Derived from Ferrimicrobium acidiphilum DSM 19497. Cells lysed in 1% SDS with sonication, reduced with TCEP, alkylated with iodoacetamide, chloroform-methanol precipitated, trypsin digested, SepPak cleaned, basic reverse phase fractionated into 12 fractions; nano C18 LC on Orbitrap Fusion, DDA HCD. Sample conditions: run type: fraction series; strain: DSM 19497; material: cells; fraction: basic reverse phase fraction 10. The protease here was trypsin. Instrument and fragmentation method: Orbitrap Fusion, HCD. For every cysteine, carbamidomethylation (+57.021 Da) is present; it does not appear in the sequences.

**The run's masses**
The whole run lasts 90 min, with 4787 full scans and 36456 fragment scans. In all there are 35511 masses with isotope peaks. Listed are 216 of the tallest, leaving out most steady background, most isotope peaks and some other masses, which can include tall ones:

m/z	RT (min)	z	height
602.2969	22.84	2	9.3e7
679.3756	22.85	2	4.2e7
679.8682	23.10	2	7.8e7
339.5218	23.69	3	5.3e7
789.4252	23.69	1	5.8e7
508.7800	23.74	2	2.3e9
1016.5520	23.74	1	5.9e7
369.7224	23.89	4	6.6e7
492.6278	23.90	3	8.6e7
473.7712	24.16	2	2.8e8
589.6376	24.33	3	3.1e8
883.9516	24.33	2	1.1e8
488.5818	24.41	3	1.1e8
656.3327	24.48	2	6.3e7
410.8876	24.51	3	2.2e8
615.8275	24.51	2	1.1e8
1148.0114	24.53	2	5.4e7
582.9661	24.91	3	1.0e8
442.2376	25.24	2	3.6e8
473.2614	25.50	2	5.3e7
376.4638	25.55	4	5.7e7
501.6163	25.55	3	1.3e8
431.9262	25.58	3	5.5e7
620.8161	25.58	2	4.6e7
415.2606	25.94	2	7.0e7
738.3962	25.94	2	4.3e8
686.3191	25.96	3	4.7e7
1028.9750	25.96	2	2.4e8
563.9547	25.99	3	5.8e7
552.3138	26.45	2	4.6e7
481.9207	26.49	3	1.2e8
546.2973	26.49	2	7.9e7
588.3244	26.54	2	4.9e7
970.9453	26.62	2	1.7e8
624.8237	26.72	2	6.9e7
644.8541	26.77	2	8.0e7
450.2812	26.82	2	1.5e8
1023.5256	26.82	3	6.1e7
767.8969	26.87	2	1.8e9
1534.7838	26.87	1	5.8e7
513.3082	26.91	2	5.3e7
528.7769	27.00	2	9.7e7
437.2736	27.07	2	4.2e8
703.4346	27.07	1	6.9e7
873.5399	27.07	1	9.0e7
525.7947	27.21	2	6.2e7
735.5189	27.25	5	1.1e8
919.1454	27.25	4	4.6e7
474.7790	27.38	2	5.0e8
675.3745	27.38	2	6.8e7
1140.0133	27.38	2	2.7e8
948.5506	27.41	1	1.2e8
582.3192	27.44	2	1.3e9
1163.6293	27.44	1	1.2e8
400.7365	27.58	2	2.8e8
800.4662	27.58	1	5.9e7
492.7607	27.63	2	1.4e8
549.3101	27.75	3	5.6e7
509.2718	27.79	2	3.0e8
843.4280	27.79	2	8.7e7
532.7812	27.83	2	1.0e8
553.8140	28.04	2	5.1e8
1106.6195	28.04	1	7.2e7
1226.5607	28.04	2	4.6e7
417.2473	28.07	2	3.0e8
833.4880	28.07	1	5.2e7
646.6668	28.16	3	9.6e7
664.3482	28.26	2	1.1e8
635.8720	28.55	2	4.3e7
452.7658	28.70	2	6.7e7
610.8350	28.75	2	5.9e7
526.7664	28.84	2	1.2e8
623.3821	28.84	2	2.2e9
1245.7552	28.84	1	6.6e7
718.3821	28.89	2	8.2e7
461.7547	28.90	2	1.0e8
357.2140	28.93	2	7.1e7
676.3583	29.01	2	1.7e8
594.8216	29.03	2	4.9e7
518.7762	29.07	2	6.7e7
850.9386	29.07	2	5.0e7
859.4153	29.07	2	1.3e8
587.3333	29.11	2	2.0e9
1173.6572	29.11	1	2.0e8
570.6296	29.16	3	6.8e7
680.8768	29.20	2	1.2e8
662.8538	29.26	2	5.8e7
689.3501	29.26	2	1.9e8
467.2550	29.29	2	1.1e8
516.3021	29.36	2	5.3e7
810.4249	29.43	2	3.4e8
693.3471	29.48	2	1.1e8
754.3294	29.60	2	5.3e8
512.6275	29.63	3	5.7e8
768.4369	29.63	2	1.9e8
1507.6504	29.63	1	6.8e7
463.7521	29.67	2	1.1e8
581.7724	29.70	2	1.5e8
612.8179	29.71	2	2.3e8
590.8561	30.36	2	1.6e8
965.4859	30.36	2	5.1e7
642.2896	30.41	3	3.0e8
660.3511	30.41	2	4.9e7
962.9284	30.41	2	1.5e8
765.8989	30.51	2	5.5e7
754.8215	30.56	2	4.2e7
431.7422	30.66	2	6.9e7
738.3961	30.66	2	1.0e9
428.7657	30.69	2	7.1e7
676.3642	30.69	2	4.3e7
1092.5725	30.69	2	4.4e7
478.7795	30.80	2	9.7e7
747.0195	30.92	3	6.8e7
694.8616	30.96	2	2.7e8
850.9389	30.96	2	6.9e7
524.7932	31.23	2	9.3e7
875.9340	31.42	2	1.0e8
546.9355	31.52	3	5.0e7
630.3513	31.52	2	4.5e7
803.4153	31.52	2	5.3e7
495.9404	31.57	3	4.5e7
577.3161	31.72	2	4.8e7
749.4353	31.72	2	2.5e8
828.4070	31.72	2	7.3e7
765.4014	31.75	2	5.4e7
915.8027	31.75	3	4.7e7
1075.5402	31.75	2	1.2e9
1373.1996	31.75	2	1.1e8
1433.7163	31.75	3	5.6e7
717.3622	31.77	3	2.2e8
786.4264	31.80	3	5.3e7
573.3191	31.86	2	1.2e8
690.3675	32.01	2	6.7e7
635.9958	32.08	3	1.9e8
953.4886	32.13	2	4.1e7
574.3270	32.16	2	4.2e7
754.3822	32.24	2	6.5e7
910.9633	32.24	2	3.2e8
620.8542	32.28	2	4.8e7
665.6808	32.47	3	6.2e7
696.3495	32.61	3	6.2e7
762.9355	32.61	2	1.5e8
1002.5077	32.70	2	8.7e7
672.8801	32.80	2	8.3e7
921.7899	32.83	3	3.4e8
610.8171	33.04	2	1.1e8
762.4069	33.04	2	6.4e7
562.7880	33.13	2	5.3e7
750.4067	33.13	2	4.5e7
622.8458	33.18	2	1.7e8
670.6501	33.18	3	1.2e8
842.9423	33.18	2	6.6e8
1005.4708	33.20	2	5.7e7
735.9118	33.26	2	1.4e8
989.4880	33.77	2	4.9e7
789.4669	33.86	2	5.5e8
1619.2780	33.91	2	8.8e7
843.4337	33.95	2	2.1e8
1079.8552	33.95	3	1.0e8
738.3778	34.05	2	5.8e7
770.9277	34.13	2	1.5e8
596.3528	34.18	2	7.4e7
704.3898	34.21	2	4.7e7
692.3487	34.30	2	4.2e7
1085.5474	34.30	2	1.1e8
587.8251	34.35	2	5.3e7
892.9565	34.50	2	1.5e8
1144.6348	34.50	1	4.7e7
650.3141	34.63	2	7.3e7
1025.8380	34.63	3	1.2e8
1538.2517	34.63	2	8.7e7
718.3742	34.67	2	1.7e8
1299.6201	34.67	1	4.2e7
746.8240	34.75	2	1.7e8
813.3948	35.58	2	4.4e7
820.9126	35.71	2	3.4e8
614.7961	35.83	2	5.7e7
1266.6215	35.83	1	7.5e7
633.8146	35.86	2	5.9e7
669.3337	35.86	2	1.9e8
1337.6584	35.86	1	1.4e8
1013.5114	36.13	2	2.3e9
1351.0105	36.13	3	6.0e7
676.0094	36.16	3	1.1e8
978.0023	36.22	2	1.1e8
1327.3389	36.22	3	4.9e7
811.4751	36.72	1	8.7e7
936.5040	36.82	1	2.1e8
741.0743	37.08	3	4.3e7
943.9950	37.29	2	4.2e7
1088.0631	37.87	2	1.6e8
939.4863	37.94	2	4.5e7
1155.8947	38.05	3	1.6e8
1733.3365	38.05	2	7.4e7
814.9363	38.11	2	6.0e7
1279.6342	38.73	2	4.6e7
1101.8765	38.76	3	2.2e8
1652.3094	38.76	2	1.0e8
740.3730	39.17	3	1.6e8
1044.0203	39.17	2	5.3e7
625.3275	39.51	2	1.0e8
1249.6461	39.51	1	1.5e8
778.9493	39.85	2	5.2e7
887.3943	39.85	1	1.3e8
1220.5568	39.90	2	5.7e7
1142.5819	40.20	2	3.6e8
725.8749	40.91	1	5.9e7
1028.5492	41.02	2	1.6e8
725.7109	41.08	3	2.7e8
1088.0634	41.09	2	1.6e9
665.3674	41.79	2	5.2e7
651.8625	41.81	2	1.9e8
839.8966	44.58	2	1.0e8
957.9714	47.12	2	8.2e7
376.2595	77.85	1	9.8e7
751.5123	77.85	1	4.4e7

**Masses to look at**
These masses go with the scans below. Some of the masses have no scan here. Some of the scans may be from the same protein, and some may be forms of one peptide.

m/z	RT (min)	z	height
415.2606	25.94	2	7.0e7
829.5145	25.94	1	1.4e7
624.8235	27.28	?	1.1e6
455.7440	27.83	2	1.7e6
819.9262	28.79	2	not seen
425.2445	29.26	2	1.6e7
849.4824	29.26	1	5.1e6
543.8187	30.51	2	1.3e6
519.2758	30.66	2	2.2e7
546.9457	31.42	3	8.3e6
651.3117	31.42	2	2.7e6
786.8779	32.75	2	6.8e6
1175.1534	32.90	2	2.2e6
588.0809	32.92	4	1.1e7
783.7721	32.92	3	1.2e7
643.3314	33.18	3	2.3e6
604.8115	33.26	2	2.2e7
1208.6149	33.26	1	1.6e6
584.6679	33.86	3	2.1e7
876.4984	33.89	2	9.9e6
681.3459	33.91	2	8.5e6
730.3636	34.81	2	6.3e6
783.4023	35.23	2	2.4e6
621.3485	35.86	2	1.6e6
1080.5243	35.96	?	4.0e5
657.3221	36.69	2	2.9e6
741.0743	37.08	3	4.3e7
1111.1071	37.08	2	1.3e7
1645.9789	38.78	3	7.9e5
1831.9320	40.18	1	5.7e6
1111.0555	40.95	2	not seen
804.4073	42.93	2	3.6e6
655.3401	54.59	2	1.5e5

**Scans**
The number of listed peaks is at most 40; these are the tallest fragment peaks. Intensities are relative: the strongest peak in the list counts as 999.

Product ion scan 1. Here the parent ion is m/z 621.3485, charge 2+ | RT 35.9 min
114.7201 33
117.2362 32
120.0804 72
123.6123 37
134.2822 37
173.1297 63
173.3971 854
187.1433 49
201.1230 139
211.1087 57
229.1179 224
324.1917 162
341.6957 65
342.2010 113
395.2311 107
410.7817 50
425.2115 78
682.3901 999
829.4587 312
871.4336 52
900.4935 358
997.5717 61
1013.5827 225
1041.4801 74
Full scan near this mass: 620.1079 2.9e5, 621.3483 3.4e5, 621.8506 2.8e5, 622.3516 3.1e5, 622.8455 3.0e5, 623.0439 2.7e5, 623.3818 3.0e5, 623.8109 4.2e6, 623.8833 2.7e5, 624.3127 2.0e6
Fragment annotation: 682.3901 y6, 341.6957 y6++, 829.4587 y7 +F, 900.4935 y8 +A, 1013.5827 y9 +I, 229.1179 b2 +EV, 342.2010 b3 +I, 997.5717 b9, 211.1087 b2-H2O, 324.1917 b3-H2O, 395.2311 b4-H2O, 201.1230 a2, 120.0804 immonium F
Peptide: EVIAFPALRPE
Certainty: 0.99

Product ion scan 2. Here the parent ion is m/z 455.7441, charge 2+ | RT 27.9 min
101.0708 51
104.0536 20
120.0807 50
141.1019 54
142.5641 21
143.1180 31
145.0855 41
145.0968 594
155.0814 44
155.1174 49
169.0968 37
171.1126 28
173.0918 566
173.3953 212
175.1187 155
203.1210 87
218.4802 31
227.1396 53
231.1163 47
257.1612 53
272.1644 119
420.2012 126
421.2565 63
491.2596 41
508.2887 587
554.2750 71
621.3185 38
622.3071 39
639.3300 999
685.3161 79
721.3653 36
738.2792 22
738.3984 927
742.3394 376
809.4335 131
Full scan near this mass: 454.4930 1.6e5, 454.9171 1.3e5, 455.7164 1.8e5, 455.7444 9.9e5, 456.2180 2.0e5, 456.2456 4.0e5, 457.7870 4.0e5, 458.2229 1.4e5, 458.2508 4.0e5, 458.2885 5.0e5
Fragment annotation: 175.1187 y1 +R, 421.2565 y3 +FV, 508.2887 y4 +S, 639.3300 y5 +M, 738.3984 y6 +V, 809.4335 y7 +A, 173.0918 b2 +TA, 272.1644 b3 +V, 257.1612 y2-NH3, 491.2596 y4-NH3, 621.3185 y5-H2O, 622.3071 y5-NH3, 721.3653 y6-NH3, 155.0814 b2-H2O, 145.0968 a2, 143.1180 int(AV-CO), 171.1126 int(AV), 203.1210 int(VM-CO), 231.1163 int(VM), 104.0536 immonium M, 120.0807 immonium F
Peptide: TAVMSFVR
Certainty: 0.99

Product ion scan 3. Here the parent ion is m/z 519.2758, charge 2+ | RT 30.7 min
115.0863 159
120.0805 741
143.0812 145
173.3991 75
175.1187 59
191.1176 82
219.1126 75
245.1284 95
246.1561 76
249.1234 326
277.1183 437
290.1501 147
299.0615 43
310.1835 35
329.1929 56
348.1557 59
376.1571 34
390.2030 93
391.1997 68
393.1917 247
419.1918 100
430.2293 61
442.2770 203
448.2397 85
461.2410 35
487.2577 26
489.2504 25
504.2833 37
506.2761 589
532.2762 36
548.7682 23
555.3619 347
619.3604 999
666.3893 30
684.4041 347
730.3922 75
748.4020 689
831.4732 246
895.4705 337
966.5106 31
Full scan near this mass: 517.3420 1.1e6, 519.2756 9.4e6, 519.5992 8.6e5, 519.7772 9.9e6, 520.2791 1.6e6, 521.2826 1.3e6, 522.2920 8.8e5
Fragment annotation: 175.1187 y1 +R, 246.1561 y2 +A, 393.1917 y3 +M(ox), 506.2761 y4 +I, 619.3604 y5 +L, 310.1835 y5++, 748.4020 y6 +E, 895.4705 y7 +F, 448.2397 y7++, 966.5106 y8 +A, 143.0812 b2 +AA, 290.1501 b3 +F, 419.1918 b4 +E, 532.2762 b5 +L, 329.1929 y3-CH4SO, 442.2770 y4-CH4SO, 489.2504 y4-NH3, 245.1284 y4-NH3++, 555.3619 y5-CH4SO, 684.4041 y6-CH4SO, 730.3922 y6-H2O, 831.4732 y7-CH4SO, 115.0863 a2, 391.1997 a4, 504.2833 a5, 191.1176 int(AF-CO), 219.1126 int(AF), 249.1234 int(FE-CO), 277.1183 int(FE), 348.1557 int(AFE), 390.2030 int(FEL), 461.2410 int(AFEL), 120.0805 immonium F
Peptide: AAFELIM(ox)AR
Certainty: 0.99

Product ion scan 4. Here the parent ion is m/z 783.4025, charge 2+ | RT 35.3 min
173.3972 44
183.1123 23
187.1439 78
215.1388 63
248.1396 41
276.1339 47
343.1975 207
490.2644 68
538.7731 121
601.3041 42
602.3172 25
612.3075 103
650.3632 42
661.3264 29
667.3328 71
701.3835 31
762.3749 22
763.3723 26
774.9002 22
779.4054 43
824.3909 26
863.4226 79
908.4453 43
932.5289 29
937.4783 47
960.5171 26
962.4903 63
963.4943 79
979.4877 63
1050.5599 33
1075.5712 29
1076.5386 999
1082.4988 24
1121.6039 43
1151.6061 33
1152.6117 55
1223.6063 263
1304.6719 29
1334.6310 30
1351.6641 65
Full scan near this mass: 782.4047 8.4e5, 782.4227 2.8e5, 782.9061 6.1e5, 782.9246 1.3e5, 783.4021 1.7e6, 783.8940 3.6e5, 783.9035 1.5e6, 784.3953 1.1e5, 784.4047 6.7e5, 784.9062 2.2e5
Fragment annotation: 650.3632 y6, 779.4054 y7 +E, 908.4453 y8 +E, 979.4877 y9 +A, 1076.5386 y10 +P, 538.7731 y10++, 1223.6063 y11 +F, 612.3075 y11++, 1351.6641 y12 +Q, 215.1388 b2 +TL, 343.1975 b3 +Q, 490.2644 b4 +F, 762.3749 y7-NH3, 1334.6310 y12-NH3, 667.3328 y12-H2O++, 187.1439 a2, 248.1396 int(QF-CO), 276.1339 int(QF)
Peptide: TLQFPAEESFAAVR
Certainty: 0.99
Further peaks fit a co-eluting peptide: SAESAAIIYQWAEK (2+, m/z 783.89): 661.3264 y5, 824.3909 y6, 937.4783 y7, 1050.5599 y8, 1121.6039 y9

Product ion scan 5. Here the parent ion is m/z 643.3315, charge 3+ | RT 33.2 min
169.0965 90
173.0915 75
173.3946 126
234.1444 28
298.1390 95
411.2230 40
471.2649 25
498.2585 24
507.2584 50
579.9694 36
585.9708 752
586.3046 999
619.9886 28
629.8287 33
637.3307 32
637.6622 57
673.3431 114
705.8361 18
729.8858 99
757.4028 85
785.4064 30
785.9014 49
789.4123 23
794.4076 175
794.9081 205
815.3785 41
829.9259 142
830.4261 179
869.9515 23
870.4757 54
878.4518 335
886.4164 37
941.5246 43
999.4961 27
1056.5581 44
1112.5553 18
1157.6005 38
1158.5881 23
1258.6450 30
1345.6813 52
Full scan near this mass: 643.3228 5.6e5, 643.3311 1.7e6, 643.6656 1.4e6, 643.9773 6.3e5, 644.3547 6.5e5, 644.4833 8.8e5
Fragment annotation: 234.1444 y2 +SK, 507.2584 y4 +CI, 757.4028 y6 +LH, 941.5246 y8 +AL, 471.2649 y8++, 1056.5581 y9 +D, 1157.6005 y10 +T, 1258.6450 y11 +T, 629.8287 y11++, 1345.6813 y12 +S, 673.3431 y12++, 729.8858 y13++ +L, 794.4076 y14++ +E, 829.9259 y15++ +A, 878.4518 y16++ +P, 585.9708 y16+++, 173.0915 b2 +AT, 785.4064 y14-H2O++, 785.9014 y14-NH3++, 637.3307 precursor-H2O+++, 637.6622 precursor-NH3+++, 298.1390 int(PAE), 411.2230 int(PAEL), 498.2585 int(PAELS), 586.3046 y16+++ iso1, 794.9081 y14++ iso1, 830.4261 y15++ iso1
Peptide: ATPAELSTTDALLHCISK
Certainty: 0.99

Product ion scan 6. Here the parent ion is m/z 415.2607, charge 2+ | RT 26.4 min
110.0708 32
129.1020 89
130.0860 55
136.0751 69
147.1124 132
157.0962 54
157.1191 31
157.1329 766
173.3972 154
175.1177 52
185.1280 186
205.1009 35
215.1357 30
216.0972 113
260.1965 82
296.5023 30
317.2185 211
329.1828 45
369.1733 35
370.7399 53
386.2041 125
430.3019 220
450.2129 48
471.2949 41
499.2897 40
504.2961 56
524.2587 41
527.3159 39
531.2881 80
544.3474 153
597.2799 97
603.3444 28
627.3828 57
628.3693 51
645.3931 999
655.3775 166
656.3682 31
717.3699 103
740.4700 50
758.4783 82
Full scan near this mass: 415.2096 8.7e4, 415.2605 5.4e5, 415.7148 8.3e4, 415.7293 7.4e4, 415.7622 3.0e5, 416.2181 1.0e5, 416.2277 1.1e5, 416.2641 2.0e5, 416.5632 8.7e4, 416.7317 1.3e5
Fragment annotation: 147.1124 y1 +K, 260.1965 y2 +L, 317.2185 y3 +G, 430.3019 y4 +L, 544.3474 y5 +N, 645.3931 y6 +T, 758.4783 y7 +L, 185.1280 b2 +AL, 129.1020 y1-H2O, 130.0860 y1-NH3, 527.3159 y5-NH3, 627.3828 y6-H2O, 628.3693 y6-NH3, 740.4700 y7-H2O, 370.7399 y7-H2O++, 157.1329 a2, 216.0972 int(TN), 329.1828 int(LTN), 386.2041 int(TNLG)
Peptide: ALTNLGLK
Certainty: 0.99

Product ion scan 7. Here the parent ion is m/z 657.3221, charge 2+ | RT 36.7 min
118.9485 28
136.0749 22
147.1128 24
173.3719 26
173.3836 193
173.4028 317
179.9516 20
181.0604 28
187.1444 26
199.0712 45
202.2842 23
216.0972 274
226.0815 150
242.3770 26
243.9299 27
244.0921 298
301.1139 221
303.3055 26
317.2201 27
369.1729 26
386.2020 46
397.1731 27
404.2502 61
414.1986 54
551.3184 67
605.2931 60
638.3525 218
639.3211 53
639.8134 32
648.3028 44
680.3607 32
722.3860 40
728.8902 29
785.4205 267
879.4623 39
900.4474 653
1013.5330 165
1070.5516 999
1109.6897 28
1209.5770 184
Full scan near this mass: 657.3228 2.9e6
Fragment annotation: 147.1128 y1 +K, 317.2201 y3 +GL, 404.2502 y4 +S, 551.3184 y5 +F, 638.3525 y6 +S, 785.4205 y7 +F, 900.4474 y8 +D, 1013.5330 y9 +L, 1070.5516 y10 +G, 244.0921 b2 +NE, 301.1139 b3 +G, 414.1986 b4 +L, 226.0815 b2-H2O, 397.1731 b4-NH3, 216.0972 a2, 386.2020 a4
Peptide: NEGLDFSFSGLK
Certainty: 0.99

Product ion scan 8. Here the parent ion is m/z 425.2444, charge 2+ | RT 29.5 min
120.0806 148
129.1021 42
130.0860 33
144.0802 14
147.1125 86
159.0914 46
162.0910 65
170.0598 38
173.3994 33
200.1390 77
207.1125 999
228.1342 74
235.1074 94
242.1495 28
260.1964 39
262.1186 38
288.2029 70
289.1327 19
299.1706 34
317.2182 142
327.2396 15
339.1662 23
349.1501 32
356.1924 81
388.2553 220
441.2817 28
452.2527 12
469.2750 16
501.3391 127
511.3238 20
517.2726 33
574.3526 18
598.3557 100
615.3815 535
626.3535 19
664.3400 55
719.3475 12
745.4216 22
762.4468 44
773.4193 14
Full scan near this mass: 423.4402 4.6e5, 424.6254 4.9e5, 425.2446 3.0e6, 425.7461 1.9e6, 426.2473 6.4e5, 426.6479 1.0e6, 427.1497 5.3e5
Fragment annotation: 147.1125 y1 +K, 260.1964 y2 +L, 317.2182 y3 +G, 388.2553 y4 +A, 501.3391 y5 +I, 615.3815 y6 +N, 762.4468 y7 +F, 235.1074 b2 +SF, 349.1501 b3 +N, 129.1021 y1-H2O, 130.0860 y1-NH3, 598.3557 y6-NH3, 745.4216 y7-NH3, 207.1125 a2, 200.1390 int(NI-CO), 228.1342 int(NI), 242.1495 int(IAG), 262.1186 int(FN), 299.1706 int(NIA), 356.1924 int(NIAG), 120.0806 immonium F
Peptide: SFNIAGLK
Certainty: 0.99

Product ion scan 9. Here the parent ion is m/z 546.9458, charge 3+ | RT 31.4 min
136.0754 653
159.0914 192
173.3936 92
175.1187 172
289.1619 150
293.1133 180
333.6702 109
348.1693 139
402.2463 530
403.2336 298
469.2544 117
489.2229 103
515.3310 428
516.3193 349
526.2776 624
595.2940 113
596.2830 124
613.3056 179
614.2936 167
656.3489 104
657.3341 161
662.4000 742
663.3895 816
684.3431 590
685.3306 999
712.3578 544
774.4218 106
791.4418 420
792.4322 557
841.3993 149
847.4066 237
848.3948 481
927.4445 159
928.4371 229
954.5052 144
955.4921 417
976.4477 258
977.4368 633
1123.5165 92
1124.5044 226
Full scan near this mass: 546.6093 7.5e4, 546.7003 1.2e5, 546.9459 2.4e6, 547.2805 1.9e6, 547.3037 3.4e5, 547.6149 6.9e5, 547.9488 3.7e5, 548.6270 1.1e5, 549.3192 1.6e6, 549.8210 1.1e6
Fragment annotation: -
Peptide: unknown

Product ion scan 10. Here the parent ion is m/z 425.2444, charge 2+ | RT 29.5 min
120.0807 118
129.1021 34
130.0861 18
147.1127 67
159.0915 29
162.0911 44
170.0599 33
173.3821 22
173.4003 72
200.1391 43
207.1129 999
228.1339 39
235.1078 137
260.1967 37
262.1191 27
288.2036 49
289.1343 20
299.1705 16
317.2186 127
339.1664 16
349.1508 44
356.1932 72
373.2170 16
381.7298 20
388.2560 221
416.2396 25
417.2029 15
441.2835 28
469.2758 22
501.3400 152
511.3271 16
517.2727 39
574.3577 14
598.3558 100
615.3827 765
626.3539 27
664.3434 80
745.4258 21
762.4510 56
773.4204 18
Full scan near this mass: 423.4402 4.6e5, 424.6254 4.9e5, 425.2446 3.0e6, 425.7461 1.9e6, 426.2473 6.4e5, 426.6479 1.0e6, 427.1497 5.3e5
The same precursor as scan 8 and at about the same time. Recurring here: scan 8's b3, y1, y2, y3, y4, y5, y6 and y7.
Fragment annotation: 147.1127 y1 +K, 260.1967 y2 +L, 317.2186 y3 +G, 388.2560 y4 +A, 501.3400 y5 +I, 615.3827 y6 +N, 762.4510 y7 +F, 381.7298 y7++, 235.1078 b2 +SF, 349.1508 b3 +N, 129.1021 y1-H2O, 130.0861 y1-NH3, 598.3558 y6-NH3, 745.4258 y7-NH3, 373.2170 y7-NH3++, 207.1129 a2, 416.2396 precursor-H2O++, 200.1391 int(NI-CO), 228.1339 int(NI), 262.1191 int(FN), 299.1705 int(NIA), 356.1932 int(NIAG), 120.0807 immonium F
Peptide: SFNIAGLK
Certainty: 0.99

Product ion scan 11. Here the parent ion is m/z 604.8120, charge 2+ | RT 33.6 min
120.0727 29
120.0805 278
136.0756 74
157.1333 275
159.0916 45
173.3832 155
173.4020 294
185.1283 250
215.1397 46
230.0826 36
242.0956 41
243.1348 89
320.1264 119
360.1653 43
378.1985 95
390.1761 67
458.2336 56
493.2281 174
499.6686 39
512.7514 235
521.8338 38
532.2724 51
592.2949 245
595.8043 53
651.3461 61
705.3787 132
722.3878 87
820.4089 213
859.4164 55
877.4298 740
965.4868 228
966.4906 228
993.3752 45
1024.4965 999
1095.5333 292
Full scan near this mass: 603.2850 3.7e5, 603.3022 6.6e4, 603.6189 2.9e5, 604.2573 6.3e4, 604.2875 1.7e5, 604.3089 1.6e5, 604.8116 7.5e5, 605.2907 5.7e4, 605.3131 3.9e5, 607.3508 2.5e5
Fragment annotation: 378.1985 y4, 493.2281 y5 +D, 592.2949 y6 +V, 705.3787 y7 +L, 820.4089 y8 +D, 877.4298 y9 +G, 1024.4965 y10 +F, 512.7514 y10++, 1095.5333 y11 +A, 185.1283 b2 +LA, 859.4164 y9-H2O, 157.1333 a2, 595.8043 precursor-H2O++, 320.1264 int(FGD), 120.0805 immonium F
Peptide: LAFGDLVDSSGK
Certainty: 0.99

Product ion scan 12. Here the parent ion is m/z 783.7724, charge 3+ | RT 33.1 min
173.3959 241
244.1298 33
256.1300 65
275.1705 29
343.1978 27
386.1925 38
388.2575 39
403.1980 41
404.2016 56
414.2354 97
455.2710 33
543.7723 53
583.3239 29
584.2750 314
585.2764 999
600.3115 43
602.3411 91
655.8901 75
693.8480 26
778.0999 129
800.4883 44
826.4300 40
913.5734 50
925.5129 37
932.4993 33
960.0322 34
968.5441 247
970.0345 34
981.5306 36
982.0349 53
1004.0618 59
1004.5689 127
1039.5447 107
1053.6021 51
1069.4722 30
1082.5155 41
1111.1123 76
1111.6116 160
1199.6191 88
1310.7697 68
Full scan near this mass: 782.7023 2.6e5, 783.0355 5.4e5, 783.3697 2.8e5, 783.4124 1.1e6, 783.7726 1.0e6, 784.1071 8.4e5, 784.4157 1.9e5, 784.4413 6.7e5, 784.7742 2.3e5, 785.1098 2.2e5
Fragment annotation: 275.1705 y2 +QK, 388.2575 y3 +L, 800.4883 y7, 913.5734 y8 +I, 1310.7697 y12, 655.8901 y12++, 968.5441 y18++, 1004.0618 y19++ +A, 1053.6021 y20++ +V, 1111.1123 y21++ +D, 244.1298 b2 +KD, 343.1978 b3 +V, 414.2354 b4 +A, 826.4300 b8, 1039.5447 b10 +VN, 981.5306 b19++, 960.0322 y18-NH3++, 778.0999 precursor-NH3+++, 256.1300 int(APS), 982.0349 b19++ iso1, 1004.5689 y19++ iso1, 1111.6116 y21++ iso1
Peptide: KDVAPSEVVNPGDKIEALVLQK
Certainty: 0.99

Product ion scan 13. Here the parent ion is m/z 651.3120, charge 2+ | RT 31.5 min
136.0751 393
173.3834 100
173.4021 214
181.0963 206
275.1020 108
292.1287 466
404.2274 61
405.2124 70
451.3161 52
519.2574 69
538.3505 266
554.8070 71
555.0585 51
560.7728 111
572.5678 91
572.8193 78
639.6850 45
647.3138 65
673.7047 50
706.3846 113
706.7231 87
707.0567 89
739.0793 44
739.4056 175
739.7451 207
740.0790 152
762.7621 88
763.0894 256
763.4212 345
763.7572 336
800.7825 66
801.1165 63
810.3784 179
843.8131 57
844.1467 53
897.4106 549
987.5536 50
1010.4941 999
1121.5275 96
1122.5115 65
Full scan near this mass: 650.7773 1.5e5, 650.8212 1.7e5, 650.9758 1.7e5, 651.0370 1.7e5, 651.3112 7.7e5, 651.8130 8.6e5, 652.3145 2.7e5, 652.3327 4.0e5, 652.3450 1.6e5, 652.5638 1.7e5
Fragment annotation: 404.2274 y3 +WAK, 519.2574 y4 +D, 647.3138 y5 +Q, 810.3784 y6 +Y, 897.4106 y7 +S, 1010.4941 y8 +L, 292.1287 b2 +YQ, 405.2124 b3 +L, 1121.5275 y9-NH3, 560.7728 y9-H2O++, 275.1020 b2-NH3, 136.0751 immonium Y
Peptide: YQLSYQDWAK
Certainty: 0.99

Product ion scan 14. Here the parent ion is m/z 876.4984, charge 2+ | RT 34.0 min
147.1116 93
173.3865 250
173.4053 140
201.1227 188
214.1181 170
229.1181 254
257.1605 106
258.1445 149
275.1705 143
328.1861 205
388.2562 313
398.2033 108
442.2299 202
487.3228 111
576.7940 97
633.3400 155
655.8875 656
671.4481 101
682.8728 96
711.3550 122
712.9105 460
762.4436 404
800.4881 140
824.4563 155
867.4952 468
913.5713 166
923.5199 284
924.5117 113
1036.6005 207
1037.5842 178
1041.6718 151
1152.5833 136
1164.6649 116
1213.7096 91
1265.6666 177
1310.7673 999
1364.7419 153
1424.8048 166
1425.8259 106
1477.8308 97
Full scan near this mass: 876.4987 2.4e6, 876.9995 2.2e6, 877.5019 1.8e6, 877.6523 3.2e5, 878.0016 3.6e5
Relative to scan 12, this peptide measures about 597.31 Da lighter. Recurring here: that scan's y2, y3, y7, y8, y12 and y12++. Shifted by that mass, divided by the ion's charge: scan 12's b8 to 229.1181 (b2 here), b10 to 442.2299 (b4 here), b19++ to 682.8728 (b13++ here).
Fragment annotation: 147.1116 y1 +K, 275.1705 y2 +Q, 388.2562 y3 +L, 487.3228 y4 +V, 671.4481 y6 +AL, 800.4881 y7 +E, 913.5713 y8 +I, 1041.6718 y9 +K, 1213.7096 y11 +GD, 1310.7673 y12 +P, 655.8875 y12++, 1424.8048 y13 +N, 712.9105 y13++, 762.4436 y14++ +V, 229.1181 b2 +EV, 328.1861 b3 +V, 442.2299 b4 +N, 1152.5833 b11, 576.7940 b11++, 1265.6666 b12 +L, 633.3400 b12++, 1364.7419 b13 +V, 682.8728 b13++, 1477.8308 b14 +L, 257.1605 y2-H2O, 258.1445 y2-NH3, 201.1227 a2, 867.4952 precursor-H2O++, 214.1181 int(VN), 398.2033 int(PGDK)
Peptide: EVVNPGDKIEALVLQK
Certainty: 0.99

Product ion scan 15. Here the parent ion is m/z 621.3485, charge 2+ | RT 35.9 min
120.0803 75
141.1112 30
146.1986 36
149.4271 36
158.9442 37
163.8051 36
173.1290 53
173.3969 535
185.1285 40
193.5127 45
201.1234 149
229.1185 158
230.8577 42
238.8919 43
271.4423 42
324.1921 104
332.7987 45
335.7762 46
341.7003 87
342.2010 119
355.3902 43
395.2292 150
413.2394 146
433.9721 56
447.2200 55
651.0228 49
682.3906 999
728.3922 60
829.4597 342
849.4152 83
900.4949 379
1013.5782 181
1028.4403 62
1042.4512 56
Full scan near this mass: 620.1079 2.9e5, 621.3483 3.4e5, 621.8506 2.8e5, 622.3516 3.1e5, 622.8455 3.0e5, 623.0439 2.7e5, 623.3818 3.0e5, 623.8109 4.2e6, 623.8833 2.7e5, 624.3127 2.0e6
Same precursor as scan 1 and at about the same time. The peaks in common include that scan's b2, b3, y6, y6++, y7, y8 and y9.
Fragment annotation: 682.3906 y6, 341.7003 y6++, 829.4597 y7 +F, 900.4949 y8 +A, 1013.5782 y9 +I, 229.1185 b2 +EV, 342.2010 b3 +I, 413.2394 b4 +A, 728.3922 b7 +FPA, 324.1921 b3-H2O, 395.2292 b4-H2O, 201.1234 a2, 185.1285 int(IA), 120.0803 immonium F
Peptide: EVIAFPALRPE
Certainty: 0.99

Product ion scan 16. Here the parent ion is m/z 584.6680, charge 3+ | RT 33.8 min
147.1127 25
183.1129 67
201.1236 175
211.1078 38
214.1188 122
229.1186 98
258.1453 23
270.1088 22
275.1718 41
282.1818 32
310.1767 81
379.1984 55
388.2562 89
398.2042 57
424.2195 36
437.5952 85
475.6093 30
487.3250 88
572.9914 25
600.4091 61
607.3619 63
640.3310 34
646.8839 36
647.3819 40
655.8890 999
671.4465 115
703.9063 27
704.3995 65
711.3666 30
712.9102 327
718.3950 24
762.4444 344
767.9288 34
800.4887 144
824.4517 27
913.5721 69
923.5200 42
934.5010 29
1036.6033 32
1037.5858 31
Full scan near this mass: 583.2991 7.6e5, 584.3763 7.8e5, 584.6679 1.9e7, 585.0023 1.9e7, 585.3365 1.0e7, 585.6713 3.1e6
Same neutral mass as scan 14, at another charge and at about the same time. Shared peaks include that scan's y3, y4, y6, y7, y8, y12++, y13++ and y14++.
Fragment annotation: 147.1127 y1 +K, 275.1718 y2 +Q, 388.2562 y3 +L, 487.3250 y4 +V, 600.4091 y5 +L, 671.4465 y6 +A, 800.4887 y7 +E, 913.5721 y8 +I, 607.3619 y11++ +GDK, 655.8890 y12++ +P, 712.9102 y13++ +N, 475.6093 y13+++, 762.4444 y14++ +V, 229.1186 b2 +EV, 258.1453 y2-NH3, 646.8839 y12-H2O++, 647.3819 y12-NH3++, 703.9063 y13-H2O++, 704.3995 y13-NH3++, 211.1078 b2-H2O, 310.1767 b3-H2O, 424.2195 b4-H2O, 934.5010 b9-H2O, 201.1236 a2, 214.1188 int(VN), 270.1088 int(PGD), 398.2042 int(PGDK), 640.3310 int(PGDKIE)
Peptide: EVVNPGDKIEALVLQK
Certainty: 0.99

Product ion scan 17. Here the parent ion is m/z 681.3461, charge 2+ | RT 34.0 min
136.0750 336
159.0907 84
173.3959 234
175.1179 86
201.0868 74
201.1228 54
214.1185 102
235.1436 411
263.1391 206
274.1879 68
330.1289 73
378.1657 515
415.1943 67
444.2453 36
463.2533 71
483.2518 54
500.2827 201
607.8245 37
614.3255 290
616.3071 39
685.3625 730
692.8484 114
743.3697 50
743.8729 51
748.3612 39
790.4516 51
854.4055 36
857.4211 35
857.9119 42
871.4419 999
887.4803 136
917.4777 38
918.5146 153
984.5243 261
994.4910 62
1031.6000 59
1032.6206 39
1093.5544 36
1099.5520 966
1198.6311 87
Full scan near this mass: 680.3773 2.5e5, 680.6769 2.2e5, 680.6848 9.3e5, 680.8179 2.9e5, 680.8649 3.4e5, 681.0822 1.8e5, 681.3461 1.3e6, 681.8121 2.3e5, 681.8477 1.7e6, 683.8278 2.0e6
Fragment annotation: 175.1179 y1 +R, 274.1879 y2 +V, 500.2827 y4 +PE, 614.3255 y5 +N, 685.3625 y6 +A, 871.4419 y7 +W, 984.5243 y8 +L, 1099.5520 y9 +D, 1198.6311 y10 +V, 263.1391 b2 +YV, 378.1657 b3 +D, 748.3612 b6 +LWA, 483.2518 y4-NH3, 235.1436 a2, 415.1943 int(DLW), 136.0750 immonium Y, 159.0907 immonium W
Peptide: YVDLWANPEVR
Certainty: 0.99
Further peaks fit a co-eluting peptide: AEELGANAVIAFR (2+, m/z 680.86): 201.0868 b2, 330.1289 b3, 790.4516 y7, 918.5146 y9, 1031.6000 y10

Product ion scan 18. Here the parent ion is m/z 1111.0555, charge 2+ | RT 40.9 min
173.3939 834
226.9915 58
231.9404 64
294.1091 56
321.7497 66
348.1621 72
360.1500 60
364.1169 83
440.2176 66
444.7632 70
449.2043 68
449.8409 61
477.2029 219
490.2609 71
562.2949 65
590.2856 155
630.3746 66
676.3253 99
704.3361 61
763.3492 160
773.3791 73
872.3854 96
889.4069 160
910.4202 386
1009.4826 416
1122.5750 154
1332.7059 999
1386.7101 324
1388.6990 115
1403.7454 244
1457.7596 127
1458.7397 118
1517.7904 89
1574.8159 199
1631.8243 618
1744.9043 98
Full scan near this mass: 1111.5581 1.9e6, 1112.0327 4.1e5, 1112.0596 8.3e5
Fragment annotation: 676.3253 y6, 763.3492 y7 +S, 910.4202 y8 +F, 1009.4826 y9 +V, 1122.5750 y10 +I, 1332.7059 y12 +PL, 1403.7454 y13 +A, 1517.7904 y14 +N, 1574.8159 y15 +G, 1631.8243 y16 +G, 1744.9043 y17 +L, 348.1621 b3 +LSM(ox), 477.2029 b4 +E, 590.2856 b5 +L, 704.3361 b7 +GG, 889.4069 b9 +NA, 1386.7101 y13-NH3, 872.3854 b9-NH3, 449.2043 a4, 562.2949 a5, 364.1169 int(SM(ox)E)
Peptide: LSM(ox)ELGGNAPLIVFSDADLDK
Certainty: 0.99

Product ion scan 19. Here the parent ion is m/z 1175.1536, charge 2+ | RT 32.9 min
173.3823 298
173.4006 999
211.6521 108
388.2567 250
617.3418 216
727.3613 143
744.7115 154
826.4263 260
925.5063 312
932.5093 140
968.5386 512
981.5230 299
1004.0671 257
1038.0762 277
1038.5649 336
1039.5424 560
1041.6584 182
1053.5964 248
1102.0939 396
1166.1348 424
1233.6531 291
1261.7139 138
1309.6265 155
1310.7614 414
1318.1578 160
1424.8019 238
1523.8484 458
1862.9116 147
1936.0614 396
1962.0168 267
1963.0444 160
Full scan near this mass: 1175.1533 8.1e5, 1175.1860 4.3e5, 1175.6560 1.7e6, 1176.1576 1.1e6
The same neutral mass as scan 12, at another charge and at about the same time. Recurring here: scan 12's b8, b10, b19++, y3, y12, y18++, y19++ and y20++.
Fragment annotation: 388.2567 y3 +LQK, 1041.6584 y9, 1310.7614 y12 +PGD, 1424.8019 y13 +N, 1936.0614 y18, 968.5386 y18++, 1004.0671 y19++ +A, 1053.5964 y20++ +V, 727.3613 b7, 826.4263 b8 +V, 925.5063 b9 +V, 1039.5424 b10 +N, 1962.0168 b19, 981.5230 b19++, 1038.0762 b20++ +L, 1102.0939 b21++ +Q, 1166.1348 precursor-H2O++
Peptide: KDVAPSEVVNPGDKIEALVLQK
Certainty: 0.99

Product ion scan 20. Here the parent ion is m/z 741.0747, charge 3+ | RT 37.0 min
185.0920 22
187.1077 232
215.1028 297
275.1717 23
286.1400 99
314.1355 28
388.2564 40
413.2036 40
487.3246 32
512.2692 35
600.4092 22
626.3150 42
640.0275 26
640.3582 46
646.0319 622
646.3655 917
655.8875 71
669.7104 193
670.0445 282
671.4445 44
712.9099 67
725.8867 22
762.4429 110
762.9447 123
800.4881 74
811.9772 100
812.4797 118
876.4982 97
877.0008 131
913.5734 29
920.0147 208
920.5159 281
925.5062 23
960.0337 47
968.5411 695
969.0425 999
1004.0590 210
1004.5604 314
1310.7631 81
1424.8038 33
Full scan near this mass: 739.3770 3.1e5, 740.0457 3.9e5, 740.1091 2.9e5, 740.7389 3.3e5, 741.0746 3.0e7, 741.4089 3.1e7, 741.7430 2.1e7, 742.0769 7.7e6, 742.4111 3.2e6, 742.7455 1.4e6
Relative to scan 19, this peptide measures about 128.09 Da lighter. Shared peaks include scan 19's y3, y12, y13, y18++ and y19++. Moved by the same mass: scan 19's y9 to 913.5734 (y8 here).
Fragment annotation: 275.1717 y2 +QK, 388.2564 y3 +L, 487.3246 y4 +V, 600.4092 y5 +L, 671.4445 y6 +A, 800.4881 y7 +E, 913.5734 y8 +I, 1310.7631 y12, 655.8875 y12++, 1424.8038 y13 +N, 712.9099 y13++, 762.4429 y14++ +V, 811.9772 y15++ +V, 876.4982 y16++ +E, 920.0147 y17++ +S, 968.5411 y18++ +P, 646.0319 y18+++, 1004.0590 y19++ +A, 669.7104 y19+++, 215.1028 b2 +DV, 286.1400 b3 +A, 960.0337 y18-NH3++, 187.1077 a2, 314.1355 int(PSE), 413.2036 int(PSEV), 512.2692 int(PSEVV), 626.3150 int(PSEVVN), 646.3655 y18+++ iso1, 670.0445 y19+++ iso1, 762.9447 y14++ iso1, 812.4797 y15++ iso1, 877.0008 y16++ iso1, 920.5159 y17++ iso1, 969.0425 y18++ iso1, 1004.5604 y19++ iso1
Peptide: DVAPSEVVNPGDKIEALVLQK
Certainty: 0.99

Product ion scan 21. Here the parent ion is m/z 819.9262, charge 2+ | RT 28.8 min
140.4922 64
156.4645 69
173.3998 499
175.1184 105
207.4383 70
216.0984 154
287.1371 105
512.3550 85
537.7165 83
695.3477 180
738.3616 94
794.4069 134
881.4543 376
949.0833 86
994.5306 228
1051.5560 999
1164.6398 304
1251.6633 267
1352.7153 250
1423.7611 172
Fragment annotation: 175.1184 y1 +R, 695.3477 y6, 794.4069 y7 +V, 881.4543 y8 +S, 994.5306 y9 +L, 1051.5560 y10 +G, 1164.6398 y11 +I, 1251.6633 y12 +S, 1352.7153 y13 +T, 1423.7611 y14 +A, 216.0984 b2 +SQ, 287.1371 b3 +A
Peptide: SQATSIGLSVGTQAYR
Certainty: 0.99

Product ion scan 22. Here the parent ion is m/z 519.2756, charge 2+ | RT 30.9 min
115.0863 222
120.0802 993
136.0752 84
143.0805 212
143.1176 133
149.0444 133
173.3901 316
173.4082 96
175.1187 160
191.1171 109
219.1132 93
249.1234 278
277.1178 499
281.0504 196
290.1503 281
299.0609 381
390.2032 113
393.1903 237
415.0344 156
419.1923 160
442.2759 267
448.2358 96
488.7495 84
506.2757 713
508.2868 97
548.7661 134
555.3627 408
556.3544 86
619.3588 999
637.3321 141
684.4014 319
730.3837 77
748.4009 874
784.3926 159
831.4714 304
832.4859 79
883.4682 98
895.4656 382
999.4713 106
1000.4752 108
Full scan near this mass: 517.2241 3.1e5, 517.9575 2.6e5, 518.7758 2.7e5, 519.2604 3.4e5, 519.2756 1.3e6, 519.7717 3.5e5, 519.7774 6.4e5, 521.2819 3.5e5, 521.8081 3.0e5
Same precursor as scan 3 and at about the same time. Shared peaks include scan 3's b4, y1, y3, y4, y5, y6, y7 and y7++.
Fragment annotation: 175.1187 y1 +R, 393.1903 y3 +M(ox)A, 506.2757 y4 +I, 619.3588 y5 +L, 748.4009 y6 +E, 895.4656 y7 +F, 448.2358 y7++, 143.0805 b2 +AA, 290.1503 b3 +F, 419.1923 b4 +E, 442.2759 y4-CH4SO, 555.3627 y5-CH4SO, 684.4014 y6-CH4SO, 730.3837 y6-H2O, 831.4714 y7-CH4SO, 115.0863 a2, 191.1171 int(AF-CO), 219.1132 int(AF), 249.1234 int(FE-CO), 277.1178 int(FE), 390.2032 int(FEL), 120.0802 immonium F
Peptide: AAFELIM(ox)AR
Certainty: 0.99

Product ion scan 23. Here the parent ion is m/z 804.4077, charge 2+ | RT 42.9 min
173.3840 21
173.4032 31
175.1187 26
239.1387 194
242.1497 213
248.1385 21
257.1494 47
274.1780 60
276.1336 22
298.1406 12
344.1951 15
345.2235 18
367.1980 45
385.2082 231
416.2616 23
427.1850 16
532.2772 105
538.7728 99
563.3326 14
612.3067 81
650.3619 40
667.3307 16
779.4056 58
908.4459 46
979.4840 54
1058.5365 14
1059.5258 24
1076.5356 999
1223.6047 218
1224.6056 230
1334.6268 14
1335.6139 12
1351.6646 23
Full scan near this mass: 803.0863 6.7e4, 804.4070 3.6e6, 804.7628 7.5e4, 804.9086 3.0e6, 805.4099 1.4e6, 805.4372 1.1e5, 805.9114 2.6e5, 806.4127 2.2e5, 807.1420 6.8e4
Relative to scan 4, this peptide measures about 42.01 Da heavier. Shared peaks include that scan's y7, y8, y9, y10, y10++, y11, y11++ and y12. Moved by the same mass: scan 4's b2 to 257.1494, b3 to 385.2082, b4 to 532.2772.
Fragment annotation: 175.1187 y1 +R, 345.2235 y3 +AV, 416.2616 y4 +A, 563.3326 y5 +F, 650.3619 y6 +S, 779.4056 y7 +E, 908.4459 y8 +E, 979.4840 y9 +A, 1076.5356 y10 +P, 538.7728 y10++, 1223.6047 y11 +F, 612.3067 y11++, 1351.6646 y12 +Q, 257.1494 b2 +(ac)-TL, 385.2082 b3 +Q, 532.2772 b4 +F, 1334.6268 b12, 1058.5365 y10-H2O, 667.3307 y12-H2O++, 239.1387 b2-H2O, 367.1980 b3-H2O, 242.1497 int(LQ), 248.1385 int(QF-CO), 276.1336 int(QF), 298.1406 int(PAE), 427.1850 int(PAEE), 1224.6056 y11 iso1
Peptide: (ac)-TLQFPAEESFAAVR
Certainty: 0.99

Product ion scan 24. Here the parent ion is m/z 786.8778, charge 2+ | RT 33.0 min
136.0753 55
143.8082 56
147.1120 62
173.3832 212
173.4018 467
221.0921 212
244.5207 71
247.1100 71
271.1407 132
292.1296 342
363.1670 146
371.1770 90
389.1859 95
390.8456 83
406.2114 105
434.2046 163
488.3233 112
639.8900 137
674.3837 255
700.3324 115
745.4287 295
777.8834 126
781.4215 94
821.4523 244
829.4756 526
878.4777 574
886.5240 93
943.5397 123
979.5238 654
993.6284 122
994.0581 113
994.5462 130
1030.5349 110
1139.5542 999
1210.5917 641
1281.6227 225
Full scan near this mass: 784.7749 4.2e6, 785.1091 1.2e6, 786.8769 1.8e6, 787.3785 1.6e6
Fragment annotation: 488.3233 y4, 674.3837 y6 +GE, 821.4523 y7 +F, 878.4777 y8 +G, 979.5238 y9 +T, 1139.5542 y10 +C, 1210.5917 y11 +A, 1281.6227 y12 +A, 221.0921 b2 +YG, 292.1296 b3 +A, 363.1670 b4 +A, 434.2046 b5 +A, 406.2114 a5, 271.1407 int(GAAA), 136.0753 immonium Y
Peptide: YGAAACTGFGELSIR
Certainty: 0.99

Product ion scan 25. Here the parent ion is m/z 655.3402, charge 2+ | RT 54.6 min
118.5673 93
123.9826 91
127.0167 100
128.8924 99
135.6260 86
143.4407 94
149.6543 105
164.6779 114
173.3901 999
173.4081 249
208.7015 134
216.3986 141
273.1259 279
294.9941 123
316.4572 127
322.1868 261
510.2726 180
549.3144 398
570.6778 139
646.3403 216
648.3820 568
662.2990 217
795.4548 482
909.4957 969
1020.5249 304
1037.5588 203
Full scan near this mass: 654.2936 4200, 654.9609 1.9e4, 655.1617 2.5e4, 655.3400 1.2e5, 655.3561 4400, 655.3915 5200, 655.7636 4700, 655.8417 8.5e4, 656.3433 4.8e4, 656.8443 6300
Fragment annotation: -
Peptide: unknown

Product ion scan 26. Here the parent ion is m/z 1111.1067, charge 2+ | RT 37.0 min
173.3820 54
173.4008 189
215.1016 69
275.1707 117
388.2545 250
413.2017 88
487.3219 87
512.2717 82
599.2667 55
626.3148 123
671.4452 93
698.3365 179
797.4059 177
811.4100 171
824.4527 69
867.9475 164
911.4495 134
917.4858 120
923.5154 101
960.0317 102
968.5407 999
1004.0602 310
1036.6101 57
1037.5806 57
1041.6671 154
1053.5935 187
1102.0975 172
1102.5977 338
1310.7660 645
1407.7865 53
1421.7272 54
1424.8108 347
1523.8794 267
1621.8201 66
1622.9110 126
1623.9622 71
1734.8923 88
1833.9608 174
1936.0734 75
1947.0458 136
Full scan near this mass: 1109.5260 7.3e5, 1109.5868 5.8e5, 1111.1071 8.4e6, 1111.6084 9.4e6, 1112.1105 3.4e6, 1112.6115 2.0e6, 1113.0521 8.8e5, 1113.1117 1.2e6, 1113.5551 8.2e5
Same neutral mass as scan 20, in a different charge state and at about the same time. Shared peaks include that scan's y2, y3, y4, y6, y12, y13, y18++ and y19++.
Fragment annotation: 275.1707 y2 +QK, 388.2545 y3 +L, 487.3219 y4 +V, 671.4452 y6 +AL, 1041.6671 y9 +KIE, 1310.7660 y12 +PGD, 1424.8108 y13 +N, 1523.8794 y14 +V, 1936.0734 y18, 968.5407 y18++, 1004.0602 y19++ +A, 1053.5935 y20++ +V, 215.1016 b2 +DV, 599.2667 b6, 698.3365 b7 +V, 797.4059 b8 +V, 911.4495 b9 +N, 1421.7272 b14, 1621.8201 b16 +EA, 811.4100 b16++, 1734.8923 b17 +L, 867.9475 b17++, 1833.9608 b18 +V, 917.4858 b18++, 1947.0458 b19 +L, 1407.7865 y13-NH3, 960.0317 y18-NH3++, 1102.0975 precursor-H2O++, 1102.5977 precursor-NH3++, 413.2017 int(PSEV), 512.2717 int(PSEVV), 626.3148 int(PSEVVN)
Peptide: DVAPSEVVNPGDKIEALVLQK
Certainty: 0.99

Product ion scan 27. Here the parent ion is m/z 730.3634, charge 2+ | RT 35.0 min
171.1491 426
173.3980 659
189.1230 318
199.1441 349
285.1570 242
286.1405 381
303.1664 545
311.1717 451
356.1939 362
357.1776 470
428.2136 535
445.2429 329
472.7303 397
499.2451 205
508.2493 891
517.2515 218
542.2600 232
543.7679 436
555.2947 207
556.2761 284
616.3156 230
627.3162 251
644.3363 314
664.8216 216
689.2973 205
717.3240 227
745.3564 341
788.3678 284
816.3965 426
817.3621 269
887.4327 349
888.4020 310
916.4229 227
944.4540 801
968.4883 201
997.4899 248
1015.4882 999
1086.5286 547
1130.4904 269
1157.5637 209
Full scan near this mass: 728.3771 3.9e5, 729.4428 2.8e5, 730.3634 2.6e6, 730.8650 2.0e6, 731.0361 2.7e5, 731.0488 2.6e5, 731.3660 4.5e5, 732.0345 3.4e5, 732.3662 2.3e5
Fragment annotation: -
Peptide: no confident match

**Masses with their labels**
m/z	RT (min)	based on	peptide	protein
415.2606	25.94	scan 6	ALTNLGLK	rplL
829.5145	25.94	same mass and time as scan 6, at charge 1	ALTNLGLK	rplL
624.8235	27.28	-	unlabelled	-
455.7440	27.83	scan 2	TAVMSFVR	tsaD
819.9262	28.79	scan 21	SQATSIGLSVGTQAYR	patB
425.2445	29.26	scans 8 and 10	SFNIAGLK	patB
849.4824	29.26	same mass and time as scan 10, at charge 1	SFNIAGLK	patB
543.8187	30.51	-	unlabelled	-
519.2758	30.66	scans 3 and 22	AAFELIM(ox)AR	gabD2
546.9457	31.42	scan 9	unlabelled	-
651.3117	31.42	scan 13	YQLSYQDWAK	patB
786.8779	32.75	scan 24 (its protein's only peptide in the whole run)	YGAAACTGFGELSIR	N(4)-(Beta-N-acetylglucosaminyl)-L-asparaginase (A0A0D8FQ55) (rests on one peptide)
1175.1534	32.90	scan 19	KDVAPSEVVNPGDKIEALVLQK	rpsA
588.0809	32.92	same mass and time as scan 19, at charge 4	KDVAPSEVVNPGDKIEALVLQK	rpsA
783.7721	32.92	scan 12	KDVAPSEVVNPGDKIEALVLQK	rpsA
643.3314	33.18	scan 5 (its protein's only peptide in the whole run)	ATPAELSTTDALLHCISK	ChbG/HpnK family deacetylase (A0A0D8FY14) (rests on one peptide)
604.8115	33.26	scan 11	LAFGDLVDSSGK	lysS
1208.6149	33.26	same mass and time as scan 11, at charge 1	LAFGDLVDSSGK	lysS
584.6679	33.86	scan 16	EVVNPGDKIEALVLQK	rpsA
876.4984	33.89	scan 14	EVVNPGDKIEALVLQK	rpsA
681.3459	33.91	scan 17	YVDLWANPEVR	lysS
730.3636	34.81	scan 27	unlabelled	-
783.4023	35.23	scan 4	TLQFPAEESFAAVR	patB
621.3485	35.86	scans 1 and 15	EVIAFPALRPE	lysS
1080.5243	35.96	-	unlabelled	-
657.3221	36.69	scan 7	NEGLDFSFSGLK	tsaD
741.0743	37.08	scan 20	DVAPSEVVNPGDKIEALVLQK	rpsA
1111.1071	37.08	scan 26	DVAPSEVVNPGDKIEALVLQK	rpsA
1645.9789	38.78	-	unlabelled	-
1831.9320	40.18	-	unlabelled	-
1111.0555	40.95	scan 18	LSM(ox)ELGGNAPLIVFSDADLDK	gabD2
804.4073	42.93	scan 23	(ac)-TLQFPAEESFAAVR	patB
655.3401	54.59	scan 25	unlabelled	-

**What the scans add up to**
- Scans 1, 11, 15 and 17: 3 peptides of Lysine--tRNA ligase (lysS, A0A0D8FV51). These scans cover residues 58-69, 144-154 and 468-478 of its 480 residues.
- Scans 2 and 7: 2 peptides of tRNA N6-adenosine threonylcarbamoyltransferase (tsaD, A0A0D8FXS1). These scans cover residues 234-253 of its 363 residues.
- Scans 3, 18 and 22: 2 peptides of Succinate-semialdehyde dehydrogenase [NADP(+)] GabD (gabD2, A0A0D8FTL2). These scans cover residues 83-91 and 258-278 of its 489 residues.
- Scans 4, 8, 10, 13, 21 and 23: 4 peptides of cysteine-S-conjugate beta-lyase (patB, A0A0D8FX10). These scans cover residues 2-15, 71-80, 237-244 and 269-284 of its 389 residues.
- Scans 12, 14, 16, 19, 20 and 26: 3 peptides of 30S ribosomal protein S1 (rpsA, A0A0D8FSJ1). These scans cover residues 79-100 of its 414 residues.